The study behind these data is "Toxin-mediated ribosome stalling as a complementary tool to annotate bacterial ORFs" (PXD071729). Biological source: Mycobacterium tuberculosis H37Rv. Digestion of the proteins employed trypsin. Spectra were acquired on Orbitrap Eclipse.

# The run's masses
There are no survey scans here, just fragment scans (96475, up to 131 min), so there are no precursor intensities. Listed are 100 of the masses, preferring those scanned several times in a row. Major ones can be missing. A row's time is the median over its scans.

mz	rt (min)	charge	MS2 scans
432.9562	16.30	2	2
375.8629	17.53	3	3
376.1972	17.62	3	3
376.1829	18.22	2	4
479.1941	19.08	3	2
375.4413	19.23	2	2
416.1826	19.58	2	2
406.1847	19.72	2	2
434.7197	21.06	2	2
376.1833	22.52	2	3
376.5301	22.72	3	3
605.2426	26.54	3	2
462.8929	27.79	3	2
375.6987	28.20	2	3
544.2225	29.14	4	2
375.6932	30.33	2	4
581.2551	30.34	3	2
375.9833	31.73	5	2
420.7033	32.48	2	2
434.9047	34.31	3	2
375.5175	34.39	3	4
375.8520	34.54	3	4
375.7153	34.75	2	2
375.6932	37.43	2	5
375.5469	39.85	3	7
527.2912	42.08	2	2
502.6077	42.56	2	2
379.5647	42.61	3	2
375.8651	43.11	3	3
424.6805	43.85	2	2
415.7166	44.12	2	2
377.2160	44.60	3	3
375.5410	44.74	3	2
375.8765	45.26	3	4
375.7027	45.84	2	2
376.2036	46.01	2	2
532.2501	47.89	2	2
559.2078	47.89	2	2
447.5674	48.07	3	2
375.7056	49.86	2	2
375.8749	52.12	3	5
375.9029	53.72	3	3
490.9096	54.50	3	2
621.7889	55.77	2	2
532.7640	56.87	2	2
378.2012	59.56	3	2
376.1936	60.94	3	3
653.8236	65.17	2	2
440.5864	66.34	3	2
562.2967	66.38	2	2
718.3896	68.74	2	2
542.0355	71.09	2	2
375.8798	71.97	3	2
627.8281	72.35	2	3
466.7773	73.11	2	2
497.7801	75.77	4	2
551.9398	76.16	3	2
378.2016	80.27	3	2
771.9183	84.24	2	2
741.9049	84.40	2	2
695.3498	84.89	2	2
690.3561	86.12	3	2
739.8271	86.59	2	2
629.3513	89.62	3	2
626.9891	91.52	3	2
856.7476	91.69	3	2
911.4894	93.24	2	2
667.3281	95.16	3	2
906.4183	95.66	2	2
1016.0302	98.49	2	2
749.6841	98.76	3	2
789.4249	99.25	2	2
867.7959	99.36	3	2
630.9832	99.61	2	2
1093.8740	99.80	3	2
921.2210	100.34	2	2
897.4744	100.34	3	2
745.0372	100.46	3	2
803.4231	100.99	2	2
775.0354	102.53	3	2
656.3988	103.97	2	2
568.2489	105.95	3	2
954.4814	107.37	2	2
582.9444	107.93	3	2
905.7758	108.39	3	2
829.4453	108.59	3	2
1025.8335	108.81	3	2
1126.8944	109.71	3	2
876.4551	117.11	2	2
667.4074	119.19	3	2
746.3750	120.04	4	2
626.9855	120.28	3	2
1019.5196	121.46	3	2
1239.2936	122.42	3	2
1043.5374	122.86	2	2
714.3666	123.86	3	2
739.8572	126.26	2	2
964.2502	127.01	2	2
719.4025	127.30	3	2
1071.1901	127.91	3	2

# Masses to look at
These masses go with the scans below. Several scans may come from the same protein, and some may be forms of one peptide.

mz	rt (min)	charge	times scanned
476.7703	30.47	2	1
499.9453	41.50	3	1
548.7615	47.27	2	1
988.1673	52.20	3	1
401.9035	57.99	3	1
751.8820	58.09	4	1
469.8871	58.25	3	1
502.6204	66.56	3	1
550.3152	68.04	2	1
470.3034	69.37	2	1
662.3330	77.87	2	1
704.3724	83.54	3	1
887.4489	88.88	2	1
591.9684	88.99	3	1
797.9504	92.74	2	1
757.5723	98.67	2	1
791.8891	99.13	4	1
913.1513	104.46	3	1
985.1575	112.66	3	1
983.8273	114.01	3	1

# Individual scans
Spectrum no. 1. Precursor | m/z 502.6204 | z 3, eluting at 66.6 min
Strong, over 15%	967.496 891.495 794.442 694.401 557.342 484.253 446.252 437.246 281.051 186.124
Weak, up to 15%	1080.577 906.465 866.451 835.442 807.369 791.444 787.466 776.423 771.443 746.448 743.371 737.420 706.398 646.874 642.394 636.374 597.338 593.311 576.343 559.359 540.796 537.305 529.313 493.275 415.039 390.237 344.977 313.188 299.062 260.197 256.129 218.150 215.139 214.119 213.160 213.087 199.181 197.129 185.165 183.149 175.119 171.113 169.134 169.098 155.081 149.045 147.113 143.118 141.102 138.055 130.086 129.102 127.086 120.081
Peptide call: NVVLITGDHPITAR
Match probability: 99%
From: Probable cation-transporting ATPase I (ctpI, P9WPS5)
Peak assignments: 794.442 b8-H2O, 186.124 a2, 557.342 y5, 484.253 y9^2, 967.496 y9, 694.401 y6, 540.796 y10^2, 175.119 y1, 214.119 b2, 597.338 y11^2, 313.188 b3, 866.451 y8, 1080.577 y10, 646.874 y12^2
Further peaks fit a co-eluting peptide: LPGTVFTAAK (2+, m/z 502.79): 147.113 y1, 218.150 y2, 390.237 y4, 537.305 y5, 636.374 y6, 737.420 y7, 891.495 y9

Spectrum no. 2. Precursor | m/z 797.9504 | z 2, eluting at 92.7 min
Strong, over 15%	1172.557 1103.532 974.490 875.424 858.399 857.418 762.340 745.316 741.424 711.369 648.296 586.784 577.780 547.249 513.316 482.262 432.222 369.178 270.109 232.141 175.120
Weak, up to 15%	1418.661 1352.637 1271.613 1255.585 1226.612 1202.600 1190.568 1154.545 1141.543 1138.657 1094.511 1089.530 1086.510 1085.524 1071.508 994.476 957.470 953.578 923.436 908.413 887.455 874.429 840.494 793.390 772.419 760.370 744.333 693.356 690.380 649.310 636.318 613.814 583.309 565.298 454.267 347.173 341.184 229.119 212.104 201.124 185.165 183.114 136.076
Peptide call: GLANTGQLVLDPGALR
Match probability: 90%
From: Probable cation-transporting ATPase I (ctpI, P9WPS5)
Peak assignments: 513.316 y5, 175.120 y1, 741.424 y7, 840.494 y8, 953.578 y9, 1138.657 y11

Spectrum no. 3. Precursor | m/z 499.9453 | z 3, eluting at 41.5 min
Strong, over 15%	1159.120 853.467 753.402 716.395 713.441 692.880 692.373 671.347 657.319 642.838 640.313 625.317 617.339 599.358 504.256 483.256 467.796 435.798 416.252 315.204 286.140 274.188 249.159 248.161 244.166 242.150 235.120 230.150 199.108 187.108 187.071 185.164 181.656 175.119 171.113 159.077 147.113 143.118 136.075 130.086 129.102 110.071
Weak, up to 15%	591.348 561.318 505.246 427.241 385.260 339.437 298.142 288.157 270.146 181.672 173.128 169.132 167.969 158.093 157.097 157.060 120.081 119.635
Peptide call: LSDTKVHVLNASGR at M+1
Match probability: 99%
From: Cell envelope integrity protein Cei (cei, I6Y1I5)
Peak assignments: 853.467 y8, 175.119 y1, 617.339 y6, 110.071 Imm-H, 716.395 y7, 504.256 y5, 692.880 y13^2+i, 692.373 y13^2, 298.142 b3-H2O, 591.348 y11^2, 158.093 y1-NH3, 427.241 y8^2, 173.128 a2, 288.157 a3

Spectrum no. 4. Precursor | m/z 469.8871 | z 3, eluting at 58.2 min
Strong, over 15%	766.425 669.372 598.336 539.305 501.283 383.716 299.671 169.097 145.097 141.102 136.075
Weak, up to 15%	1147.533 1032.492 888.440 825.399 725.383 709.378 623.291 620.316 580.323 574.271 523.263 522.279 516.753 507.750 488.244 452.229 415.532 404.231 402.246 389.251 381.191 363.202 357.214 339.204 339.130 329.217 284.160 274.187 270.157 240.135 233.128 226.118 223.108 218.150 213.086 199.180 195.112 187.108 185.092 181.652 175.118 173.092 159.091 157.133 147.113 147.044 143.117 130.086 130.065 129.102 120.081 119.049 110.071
Peptide call: YPDGSYWHQVR
Match probability: 99%
From: Hypothetical glycine rich protein (Rv2307B, Q79FG2)
Peak assignments: 136.075 Imm-Y, 539.305 y4, 725.383 y5, 175.118 y1, 402.246 y3, 574.271 y9^2, 159.091 Imm-W, 110.071 Imm-H, 415.532 y10^3, 516.753 y8^2, 270.157 y4^2, 1147.533 y9, 1032.492 y8, 888.440 y6, 488.244 y7^2, 363.202 y5^2, 274.187 y2, 522.279 y4-NH3, 507.750 y8-H2O^2, 233.128 a2
Further peaks fit a co-eluting peptide: TAPAPPWAK (2+, m/z 469.76): 147.113 y1, 173.092 b2, 218.150 y2, 404.231 y3, 501.283 y4, 598.336 y5, 669.372 y6, 766.425 y7

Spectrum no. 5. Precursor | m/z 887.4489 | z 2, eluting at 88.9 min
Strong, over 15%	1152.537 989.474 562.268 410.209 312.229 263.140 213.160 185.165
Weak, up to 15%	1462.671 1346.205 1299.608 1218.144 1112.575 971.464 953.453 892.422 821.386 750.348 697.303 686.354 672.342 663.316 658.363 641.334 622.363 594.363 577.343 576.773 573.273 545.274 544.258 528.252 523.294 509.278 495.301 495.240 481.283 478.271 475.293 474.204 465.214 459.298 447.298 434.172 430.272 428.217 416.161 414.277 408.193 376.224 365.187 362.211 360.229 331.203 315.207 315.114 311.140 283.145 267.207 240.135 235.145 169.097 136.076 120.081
Peptide call: VIVYFYPAASTPGC[Carbamidomethyl]TK
Match probability: 99%
From: Putative peroxiredoxin Rv2521 (bcp, P9WIE1)
Peak assignments: 989.474 y10, 562.268 y5, 213.160 b2, 1152.537 y11, 410.209 internal VYF, 185.165 a2, 312.229 b3, 263.140 internal VY, 311.140 internal YF, 1299.608 y12, 750.348 y7, 283.145 internal YF-CO, 663.316 y6, 821.386 y8, 573.273 internal VYFY, 523.294 internal IVYF, 235.145 internal VY-CO, 376.224 internal IVY, 475.293 b4, 892.422 y9, 474.204 internal YFY, 136.076 Imm-Y, 622.363 b5, 495.240 y10^2, 447.298 a4, 1462.671 y13, 544.258 y5-H2O, 315.114 internal PGC[Carbamidomethyl], 971.464 y10-H2O, 240.135 internal PAA, 594.363 a5, 408.193 y3, 416.161 internal TPGC[Carbamidomethyl], 576.773 y11^2, 120.081 Imm-F, 465.214 y4, 428.217 internal PAAST, 169.097 internal PA

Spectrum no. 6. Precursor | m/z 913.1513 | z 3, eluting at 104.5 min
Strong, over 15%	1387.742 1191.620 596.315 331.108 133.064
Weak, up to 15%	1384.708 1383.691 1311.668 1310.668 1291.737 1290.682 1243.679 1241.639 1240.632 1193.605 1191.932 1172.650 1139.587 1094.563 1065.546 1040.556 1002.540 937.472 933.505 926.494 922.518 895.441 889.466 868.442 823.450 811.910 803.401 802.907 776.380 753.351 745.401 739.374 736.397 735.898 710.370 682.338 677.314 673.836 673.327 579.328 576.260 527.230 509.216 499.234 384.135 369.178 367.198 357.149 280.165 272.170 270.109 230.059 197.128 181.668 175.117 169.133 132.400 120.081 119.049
Peptide call: AASESAVHLAQGGTTLAGLLLVTGEQDK
Match probability: 90%
From: Probable cation-transporting ATPase I (ctpI, P9WPS5)
Peak assignments: 889.466 y8, 776.380 y7, 677.314 y6, 576.260 y5, 1172.650 y11, 1002.540 y9, 682.338 b15-H2O^2, 1243.679 y12, 937.472 b10, 739.374 b16-NH3^2, 753.351 b8, 803.401 b18-NH3^2, 811.910 b18^2, 1065.546 b11, 802.907 b18-H2O^2, 868.442 b19^2

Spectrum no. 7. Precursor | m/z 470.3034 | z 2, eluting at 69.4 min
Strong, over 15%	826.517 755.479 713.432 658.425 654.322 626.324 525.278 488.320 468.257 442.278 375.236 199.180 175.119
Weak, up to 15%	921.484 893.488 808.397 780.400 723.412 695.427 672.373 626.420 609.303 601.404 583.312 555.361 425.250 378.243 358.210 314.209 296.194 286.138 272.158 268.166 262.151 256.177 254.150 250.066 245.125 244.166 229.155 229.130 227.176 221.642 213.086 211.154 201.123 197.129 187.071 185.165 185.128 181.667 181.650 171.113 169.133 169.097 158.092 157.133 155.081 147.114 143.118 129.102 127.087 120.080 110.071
Peptide call: ILSALPVAR
Match probability: 99%
From: Probable cation-transporting ATPase I (ctpI, P9WPS5)
Peak assignments: 713.432 y7, 199.180 a2, 442.278 y4, 175.119 y1, 826.517 y8, 268.166 internal PVA, 227.176 b2, 425.250 y4-NH3, 555.361 y5, 158.092 y1-NH3, 221.642 y4^2, 229.130 y2-NH3, 314.209 b3, 296.194 b3-H2O, 695.427 y7-H2O
Further peaks fit a co-eluting peptide: RVPDGEPGLLLSR (3+, m/z 470.27): 256.177 b2, 262.151 y2, 375.236 y3, 468.257 b4, 488.320 y4, 525.278 b5, 601.404 y5, 654.322 b6, 658.425 y6, 755.479 y7, 808.397 b8, 921.484 b9

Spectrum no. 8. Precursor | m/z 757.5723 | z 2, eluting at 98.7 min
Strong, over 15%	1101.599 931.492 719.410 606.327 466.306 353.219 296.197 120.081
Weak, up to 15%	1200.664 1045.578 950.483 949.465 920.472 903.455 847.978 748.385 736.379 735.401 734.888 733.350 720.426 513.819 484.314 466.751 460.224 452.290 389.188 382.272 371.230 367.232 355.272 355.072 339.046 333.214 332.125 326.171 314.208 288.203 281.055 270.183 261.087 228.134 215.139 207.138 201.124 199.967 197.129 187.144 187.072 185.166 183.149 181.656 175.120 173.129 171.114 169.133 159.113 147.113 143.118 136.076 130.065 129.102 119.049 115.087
Peptide call: unidentified

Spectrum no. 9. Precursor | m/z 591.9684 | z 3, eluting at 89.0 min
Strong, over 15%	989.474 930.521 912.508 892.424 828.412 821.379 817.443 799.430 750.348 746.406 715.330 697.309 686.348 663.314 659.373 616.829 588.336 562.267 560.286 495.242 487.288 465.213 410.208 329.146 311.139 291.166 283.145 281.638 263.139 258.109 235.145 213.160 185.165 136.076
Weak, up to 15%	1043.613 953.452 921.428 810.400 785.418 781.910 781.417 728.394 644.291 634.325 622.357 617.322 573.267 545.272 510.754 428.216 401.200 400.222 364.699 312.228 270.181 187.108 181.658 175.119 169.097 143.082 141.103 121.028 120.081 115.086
Same neutral mass as scan 5, in a different charge state and at about the same time. The peaks in common include scan 5's y4, y5, y6, y7, y8, y9, y10 and y10^2.
Peptide call: VIVYFYPAASTPGC[Carbamidomethyl]TK
Match probability: 99%
From: Putative peroxiredoxin Rv2521 (bcp, P9WIE1)
Peak assignments: 562.267 y5, 185.165 a2, 989.474 y10, 136.076 Imm-Y, 821.379 y8, 213.160 b2, 750.348 y7, 410.208 internal VYF, 892.424 y9, 663.314 y6, 495.242 y10^2, 465.213 y4, 281.638 y5^2, 785.418 b6, 120.081 Imm-F, 622.357 b5, 428.216 internal PAAST, 312.228 b3

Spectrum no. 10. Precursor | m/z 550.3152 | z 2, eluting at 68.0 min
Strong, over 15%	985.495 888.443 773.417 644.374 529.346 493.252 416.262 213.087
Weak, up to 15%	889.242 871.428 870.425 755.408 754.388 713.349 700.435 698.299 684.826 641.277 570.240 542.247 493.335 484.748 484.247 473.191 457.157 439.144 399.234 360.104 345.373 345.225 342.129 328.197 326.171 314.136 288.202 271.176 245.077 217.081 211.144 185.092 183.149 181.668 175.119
Peptide call: SPRTIEALGR
Match probability: 65%
Other possibilities: other [35%]
From: Probable cation-transporting ATPase I (ctpI, P9WPS5), if the peptide is right
Peak assignments: 416.262 y4, 185.092 b2, 345.225 y3, 175.119 y1, 755.408 b7, 328.197 y3-NH3, 399.234 y4-NH3
Further peaks fit a co-eluting peptide: IPDEDLAGLR (2+, m/z 549.79): 211.144 b2, 288.202 y2, 326.171 b3, 529.346 y5, 570.240 b5, 644.374 y6, 773.417 y7, 888.443 y8, 985.495 y9

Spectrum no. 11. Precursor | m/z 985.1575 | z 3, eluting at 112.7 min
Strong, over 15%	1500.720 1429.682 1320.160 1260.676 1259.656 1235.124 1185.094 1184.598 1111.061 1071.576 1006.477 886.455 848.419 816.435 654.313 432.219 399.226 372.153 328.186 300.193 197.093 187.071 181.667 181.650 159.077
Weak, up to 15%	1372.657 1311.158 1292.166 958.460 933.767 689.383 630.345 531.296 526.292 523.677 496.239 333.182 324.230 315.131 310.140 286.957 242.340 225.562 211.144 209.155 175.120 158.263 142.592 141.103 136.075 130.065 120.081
Peptide call: DAQGLTFPLLSDPDREVLTAW[Trp->Kynurenin]GAYGEK
Match probability: 35%
Other possibilities: other [65%]
From: Putative peroxiredoxin Rv2521 (bcp, P9WIE1), if the peptide is right
Peak assignments: 1111.061 y20^2, 1235.124 y22^2, 1185.094 b22-H2O^2, 848.419 y15^2, 1184.598 y21^2, 1320.160 y24^2, 372.153 b4, 159.077 a2, 187.071 b2, 496.239 y4, 324.230 internal PLL, 1311.158 b24^2, 333.182 y3, 526.292 internal PLLSD, 315.131 b3, 211.144 internal PL, 136.075 Imm-Y, 120.081 Imm-F

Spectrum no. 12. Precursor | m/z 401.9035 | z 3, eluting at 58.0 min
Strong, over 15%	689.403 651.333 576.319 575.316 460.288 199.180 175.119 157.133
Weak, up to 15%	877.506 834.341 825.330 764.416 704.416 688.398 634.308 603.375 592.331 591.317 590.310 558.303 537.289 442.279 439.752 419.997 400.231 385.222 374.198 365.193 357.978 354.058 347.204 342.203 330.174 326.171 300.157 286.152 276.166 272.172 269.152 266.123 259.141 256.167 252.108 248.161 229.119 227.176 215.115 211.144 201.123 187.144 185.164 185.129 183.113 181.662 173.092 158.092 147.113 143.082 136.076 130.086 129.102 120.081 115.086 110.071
Peptide call: ALAALINHQPR
Match probability: 99%
From: Probable cation-transporting ATPase I (ctpI, P9WPS5)
Peak assignments: 175.119 y1, 157.133 a2, 651.333 y5, 764.416 y6, 158.092 y1-NH3, 537.289 y4, 272.172 y2, 185.129 b2, 110.071 Imm-H, 256.167 b3, 326.171 y5^2, 269.152 y4^2, 400.231 y3, 877.506 y7, 634.308 y5-NH3, 365.193 internal INH, 374.198 y6-NH3^2
Further peaks fit a co-eluting peptide: LIDLATR (2+, m/z 401.25): 227.176 b2, 276.166 y2, 342.203 b3, 347.204 y3, 460.288 y4, 575.316 y5, 688.398 y6

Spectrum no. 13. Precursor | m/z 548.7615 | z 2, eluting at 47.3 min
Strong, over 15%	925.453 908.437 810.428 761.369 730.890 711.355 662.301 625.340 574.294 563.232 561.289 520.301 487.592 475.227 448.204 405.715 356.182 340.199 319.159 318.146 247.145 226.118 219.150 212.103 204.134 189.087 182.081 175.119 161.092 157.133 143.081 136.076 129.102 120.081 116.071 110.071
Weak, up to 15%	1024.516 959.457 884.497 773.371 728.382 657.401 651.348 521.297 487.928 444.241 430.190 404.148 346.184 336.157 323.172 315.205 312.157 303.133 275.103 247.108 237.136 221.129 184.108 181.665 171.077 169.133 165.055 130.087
Peptide call: STFVVDEDGK
Match probability: 99%
From: Putative peroxiredoxin Rv2521 (bcp, P9WIE1)
Peak assignments: 662.301 y6, 120.081 Imm-F, 761.369 y7, 908.437 y8, 563.232 y5, 318.146 b3-H2O, 129.102 y1-H2O, 204.134 y2, 319.159 y3, 189.087 b2, 448.204 y4, 161.092 a2, 336.157 b3, 171.077 b2-H2O, 430.190 y4-H2O, 130.087 y1-NH3
Further peaks fit a co-eluting peptide: ALPNKPVDVHVEGNR (3+, m/z 548.97): 175.119 y1, 346.184 y3, 475.227 y4, 574.294 y5, 711.355 y6, 810.428 y7, 925.453 y8, 1024.516 y9

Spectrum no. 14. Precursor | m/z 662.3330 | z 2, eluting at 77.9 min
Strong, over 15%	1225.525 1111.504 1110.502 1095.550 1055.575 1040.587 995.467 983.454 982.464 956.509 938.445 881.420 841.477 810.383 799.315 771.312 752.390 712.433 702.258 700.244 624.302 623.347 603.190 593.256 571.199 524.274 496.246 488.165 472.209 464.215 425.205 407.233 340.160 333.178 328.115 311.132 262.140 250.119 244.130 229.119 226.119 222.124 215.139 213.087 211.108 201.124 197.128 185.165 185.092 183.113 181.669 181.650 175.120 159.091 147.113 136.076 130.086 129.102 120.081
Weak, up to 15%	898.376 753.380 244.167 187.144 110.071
Peptide call: EVLTAWGAYGEK
Match probability: 99%
From: Putative peroxiredoxin Rv2521 (bcp, P9WIE1)
Peak assignments: 201.124 a2, 881.420 y8, 810.383 y7, 982.464 y9, 624.302 y6, 147.113 y1, 229.119 b2, 129.102 y1-H2O, 136.076 Imm-Y, 130.086 y1-NH3, 1095.550 y10, 496.246 y4, 333.178 y3, 159.091 Imm-W, 211.108 b2-H2O

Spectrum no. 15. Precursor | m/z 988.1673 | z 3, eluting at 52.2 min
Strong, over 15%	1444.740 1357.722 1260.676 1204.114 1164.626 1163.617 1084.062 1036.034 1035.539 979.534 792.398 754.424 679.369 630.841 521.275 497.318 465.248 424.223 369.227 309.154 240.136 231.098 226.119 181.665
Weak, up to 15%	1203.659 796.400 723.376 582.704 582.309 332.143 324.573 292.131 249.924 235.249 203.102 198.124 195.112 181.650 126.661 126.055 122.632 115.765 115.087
Peptide call: TETPQPAAPPPSAATTSPPPSPQQEKPPR
Match probability: 90%
From: Conserved hypothetical proline rich protein (Rv3705A, I6YGY9)
Peak assignments: 1357.722 y12, 1084.062 y21^2, 226.119 internal PQ, 630.841 y11^2, 679.369 y12^2, 1036.034 y20^2+i, 1260.676 y11, 1035.539 y20^2, 369.227 y3, 231.098 b2, 1164.626 y10+i, 1163.617 y10, 424.223 internal TPQP, 979.534 y8, 754.424 y6, 521.275 internal PPPSAA, 465.248 internal PQPAA, 1444.740 y13, 240.136 internal PAA, 497.318 y4, 198.124 internal PQ-CO, 195.112 internal PP, 582.309 y10^2, 203.102 a2, 332.143 b3

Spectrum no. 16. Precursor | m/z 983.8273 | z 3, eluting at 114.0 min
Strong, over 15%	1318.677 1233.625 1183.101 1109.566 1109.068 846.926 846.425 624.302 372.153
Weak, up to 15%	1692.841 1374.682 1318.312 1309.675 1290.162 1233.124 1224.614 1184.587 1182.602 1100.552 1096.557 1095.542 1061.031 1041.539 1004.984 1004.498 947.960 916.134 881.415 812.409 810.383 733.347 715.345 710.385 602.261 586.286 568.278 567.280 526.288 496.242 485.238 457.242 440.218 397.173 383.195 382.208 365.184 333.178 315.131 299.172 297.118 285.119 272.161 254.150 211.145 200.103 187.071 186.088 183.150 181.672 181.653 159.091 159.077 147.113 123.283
Against scan 14, this peptide measures about 1625.81 Da heavier. Recurring here: scan 14's y1, y3, y4, y6, y7, y8 and y10.
Peptide call: DAQGLTFPLLSDPDREVLTAWGAYGEK
Match probability: 99%
From: Putative peroxiredoxin Rv2521 (bcp, P9WIE1)
Peak assignments: 1183.101 b22-H2O^2, 846.926 y15^2+i, 372.153 b4, 1109.068 y20^2, 624.302 y6, 846.425 y15^2, 1233.124 y22^2, 496.242 y4, 333.178 y3, 159.077 a2, 810.383 y7, 1182.602 y21^2, 187.071 b2, 526.288 internal PLLSD, 881.415 y8, 568.278 b6-H2O, 315.131 b3, 485.238 b5, 186.088 internal QG, 457.242 a5, 715.345 b7-H2O, 1095.542 y10, 586.286 b6, 299.172 internal QGL, 254.150 internal GLT-H2O, 567.280 y5, 1100.552 y20-NH3^2, 211.145 internal PL, 200.103 internal AQ, 297.118 b3-H2O, 710.385 internal PDREVL, 1309.675 y24-NH3^2, 159.091 Imm-W, 183.150 internal PL-CO, 1224.614 y22-NH3^2, 147.113 y1, 272.161 internal GLT

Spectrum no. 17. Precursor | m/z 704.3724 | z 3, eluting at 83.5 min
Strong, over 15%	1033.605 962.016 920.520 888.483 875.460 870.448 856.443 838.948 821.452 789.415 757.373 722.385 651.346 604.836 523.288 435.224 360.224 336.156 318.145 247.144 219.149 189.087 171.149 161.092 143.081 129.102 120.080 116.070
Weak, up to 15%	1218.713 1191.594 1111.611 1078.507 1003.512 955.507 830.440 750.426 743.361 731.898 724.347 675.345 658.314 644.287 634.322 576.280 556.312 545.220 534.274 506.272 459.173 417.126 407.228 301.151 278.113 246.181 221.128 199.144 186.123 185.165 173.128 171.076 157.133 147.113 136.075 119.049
Against scan 13, the neutral mass is about 1014.59 Da heavier. Shared peaks include scan 13's b2 and b3. Shifted by that mass: scan 13's y2 to 1218.713 (y11 here).
Peptide call: STFVVDEDGKIVVAQYNVK
Match probability: 99%
From: Putative peroxiredoxin Rv2521 (bcp, P9WIE1)
Peak assignments: 120.080 Imm-F, 318.145 b3-H2O, 821.452 y7, 920.520 y8, 722.385 y6, 838.948 y15^2, 219.149 internal FV-CO, 1033.605 y9, 888.483 y16^2, 789.415 y14^2, 523.288 y4, 129.102 y1-H2O, 189.087 b2, 435.224 b4, 336.156 b3, 161.092 a2, 360.224 y3, 962.016 y17^2, 651.346 y5, 247.144 internal FV, 171.149 internal VV-CO, 186.123 internal GK, 246.181 y2, 147.113 y1, 1191.594 b11, 136.075 Imm-Y, 731.898 y13^2, 459.173 internal VDED, 1218.713 y11, 171.076 b2-H2O, 634.322 y5-NH3, 1078.507 b10, 407.228 a4, 278.113 internal YN, 199.144 internal VV, 301.151 internal DGK, 417.126 internal DEDG, 830.440 y15-NH3^2

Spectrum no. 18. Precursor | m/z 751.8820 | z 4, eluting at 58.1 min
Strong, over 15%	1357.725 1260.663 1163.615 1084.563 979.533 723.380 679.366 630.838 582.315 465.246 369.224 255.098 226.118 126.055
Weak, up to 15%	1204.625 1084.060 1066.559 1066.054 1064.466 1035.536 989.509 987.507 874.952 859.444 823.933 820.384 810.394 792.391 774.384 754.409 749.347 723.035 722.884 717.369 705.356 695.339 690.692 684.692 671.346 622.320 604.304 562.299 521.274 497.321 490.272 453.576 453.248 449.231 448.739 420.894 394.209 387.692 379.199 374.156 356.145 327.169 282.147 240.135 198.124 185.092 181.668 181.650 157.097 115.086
Against scan 15, this peptide measures about 42.02 Da heavier. Recurring here: scan 15's y10, y10^2, y11, y11^2, y12, y12^2, y20^2 and y21^2. Shifted by that mass: scan 15's b3 to 374.156.
Peptide call: [Acetyl]-TETPQPAAPPPSAATTSPPPSPQQEKPPR
Match probability: 99%
From: Conserved hypothetical proline rich protein (Rv3705A, I6YGY9)
Peak assignments: 679.366 y12^2, 630.838 y11^2, 226.118 internal PQ, 1163.615 y10, 1260.663 y11, 465.246 internal PQPAA, 255.098 b2-H2O, 582.315 y10^2, 369.224 y3, 979.533 y8, 1357.725 y12, 1084.563 y21^2+i, 490.272 y8^2, 722.884 y13^2, 185.092 internal PS, 374.156 b3, 394.209 internal PQPA, 379.199 internal PPPS, 453.248 y12^3, 1084.060 y21^2, 1066.559 y9, 1035.536 y20^2, 521.274 internal PPPSAA, 820.384 b8-H2O, 562.299 internal PQPAAP, 823.933 y15^2, 240.135 internal PAA, 622.320 y11-NH3^2, 497.321 y4, 723.035 y21^3, 157.097 internal PS-CO, 198.124 internal PQ-CO, 420.894 y11^3, 356.145 b3-H2O, 754.409 y6, 859.444 y16^2, 282.147 internal PPS, 749.347 b7-H2O, 327.169 internal TPQ, 690.692 y20^3

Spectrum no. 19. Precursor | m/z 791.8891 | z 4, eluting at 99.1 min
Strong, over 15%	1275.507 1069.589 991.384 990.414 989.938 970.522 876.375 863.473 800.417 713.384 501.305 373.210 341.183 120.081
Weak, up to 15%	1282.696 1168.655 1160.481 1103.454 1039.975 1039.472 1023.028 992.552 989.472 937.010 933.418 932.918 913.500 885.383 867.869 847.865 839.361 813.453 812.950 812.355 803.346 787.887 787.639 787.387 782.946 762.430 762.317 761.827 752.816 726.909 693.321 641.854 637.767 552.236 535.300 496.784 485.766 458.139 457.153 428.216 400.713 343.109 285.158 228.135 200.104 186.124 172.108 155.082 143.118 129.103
Peptide call: QAC[Carbamidomethyl]DFRDNLGDFTTAGLNVVGISPDKPEK
Match probability: 99%
From: Putative peroxiredoxin Rv2521 (bcp, P9WIE1)
Peak assignments: 970.522 y9, 1069.589 y10, 800.417 y7, 876.375 b16-H2O^2, 713.384 y6, 1275.507 b11-NH3, 989.938 b18-H2O^2, 373.210 y3, 120.081 Imm-F, 501.305 y4, 863.473 y17^2, 341.183 internal PDK, 933.418 b17-NH3^2, 1282.696 y12, 813.453 y16^2+i, 637.767 b11-H2O^2, 762.430 y15^2, 913.500 y8, 1168.655 y11, 812.950 y16^2, 726.909 y14^2, 787.887 p-NH3^4+i, 535.300 y10^2, 787.639 p-NH3^4, 1039.975 b19-NH3^2, 885.383 b16^2, 1103.454 b9-NH3, 428.216 internal SPDK, 932.918 b17-H2O^2, 812.355 b14-H2O^2, 762.317 b13-NH3^2, 847.865 b15-H2O^2, 1023.028 y20^2, 787.387 p-H2O^4, 285.158 internal NLG, 552.236 b9-NH3^2, 761.827 b13-H2O^2, 458.139 b4-NH3, 129.103 y1-H2O, 1160.481 b10-NH3, 172.108 a2, 400.713 y7^2, 343.109 b3-NH3, 485.766 y9^2, 228.135 internal NL, 937.010 y18^2, 641.854 y12^2, 457.153 b4-H2O, 200.104 b2, 1039.472 b19-H2O^2

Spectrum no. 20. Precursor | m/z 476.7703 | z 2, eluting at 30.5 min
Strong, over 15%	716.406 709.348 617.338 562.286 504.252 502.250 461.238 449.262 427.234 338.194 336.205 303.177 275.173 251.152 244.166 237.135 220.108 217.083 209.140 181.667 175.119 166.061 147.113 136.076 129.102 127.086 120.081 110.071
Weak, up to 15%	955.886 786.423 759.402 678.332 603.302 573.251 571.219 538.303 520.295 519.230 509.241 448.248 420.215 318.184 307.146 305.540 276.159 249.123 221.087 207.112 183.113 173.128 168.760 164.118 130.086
Peptide call: VHVLNASGR
Match probability: 99%
From: Cell envelope integrity protein Cei (cei, I6Y1I5)
Peak assignments: 716.406 y7, 237.135 b2, 617.338 y6, 110.071 Imm-H, 427.234 y8^2, 209.140 a2, 175.119 y1, 336.205 b3, 504.252 y5

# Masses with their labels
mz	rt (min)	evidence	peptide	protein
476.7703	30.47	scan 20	VHVLNASGR	cei
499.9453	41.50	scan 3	LSDTKVHVLNASGR at M+1	cei
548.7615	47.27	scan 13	STFVVDEDGK	bcp
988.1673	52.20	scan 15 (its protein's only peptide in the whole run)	TETPQPAAPPPSAATTSPPPSPQQEKPPR	Conserved hypothetical proline rich protein (I6YGY9) (rests on one peptide)
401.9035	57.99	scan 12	ALAALINHQPR	ctpI
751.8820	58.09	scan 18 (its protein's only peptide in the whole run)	[Acetyl]-TETPQPAAPPPSAATTSPPPSPQQEKPPR	Conserved hypothetical proline rich protein (I6YGY9) (rests on one peptide)
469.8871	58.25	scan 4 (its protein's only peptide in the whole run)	YPDGSYWHQVR	Hypothetical glycine rich protein (Q79FG2) (rests on one peptide)
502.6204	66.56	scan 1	NVVLITGDHPITAR	ctpI
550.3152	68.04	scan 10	SPRTIEALGR (uncertain)	ctpI, if the peptide is right
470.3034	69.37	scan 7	ILSALPVAR	ctpI
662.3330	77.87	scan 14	EVLTAWGAYGEK	bcp
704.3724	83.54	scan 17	STFVVDEDGKIVVAQYNVK	bcp
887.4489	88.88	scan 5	VIVYFYPAASTPGC[Carbamidomethyl]TK	bcp
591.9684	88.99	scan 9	VIVYFYPAASTPGC[Carbamidomethyl]TK	bcp
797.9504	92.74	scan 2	GLANTGQLVLDPGALR	ctpI
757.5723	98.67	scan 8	unknown	-
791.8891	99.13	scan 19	QAC[Carbamidomethyl]DFRDNLGDFTTAGLNVVGISPDKPEK	bcp
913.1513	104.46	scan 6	AASESAVHLAQGGTTLAGLLLVTGEQDK	ctpI
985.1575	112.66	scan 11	DAQGLTFPLLSDPDREVLTAW[Trp->Kynurenin]GAYGEK (only a guess)	bcp, if the peptide is right
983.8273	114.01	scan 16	DAQGLTFPLLSDPDREVLTAWGAYGEK	bcp

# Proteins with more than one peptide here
- Scans 1, 2, 6, 7 and 12: 5 peptides of Probable cation-transporting ATPase I (ctpI, P9WPS5). These scans cover residues 213-223, 400-415, 627-663 and 1262-1275 of its 1632 residues. Scan 10 may belong here too.
- Scans 3 and 20: 2 peptides of Cell envelope integrity protein Cei (cei, I6Y1I5). These scans cover residues 88-101 of its 216 residues.
- Scans 5, 9, 13, 14, 16, 17 and 19: 6 peptides of Putative peroxiredoxin Rv2521 (bcp, P9WIE1). These scans cover residues 36-80, 86-112 and 125-143 of its 157 residues. Scan 11 may belong here too.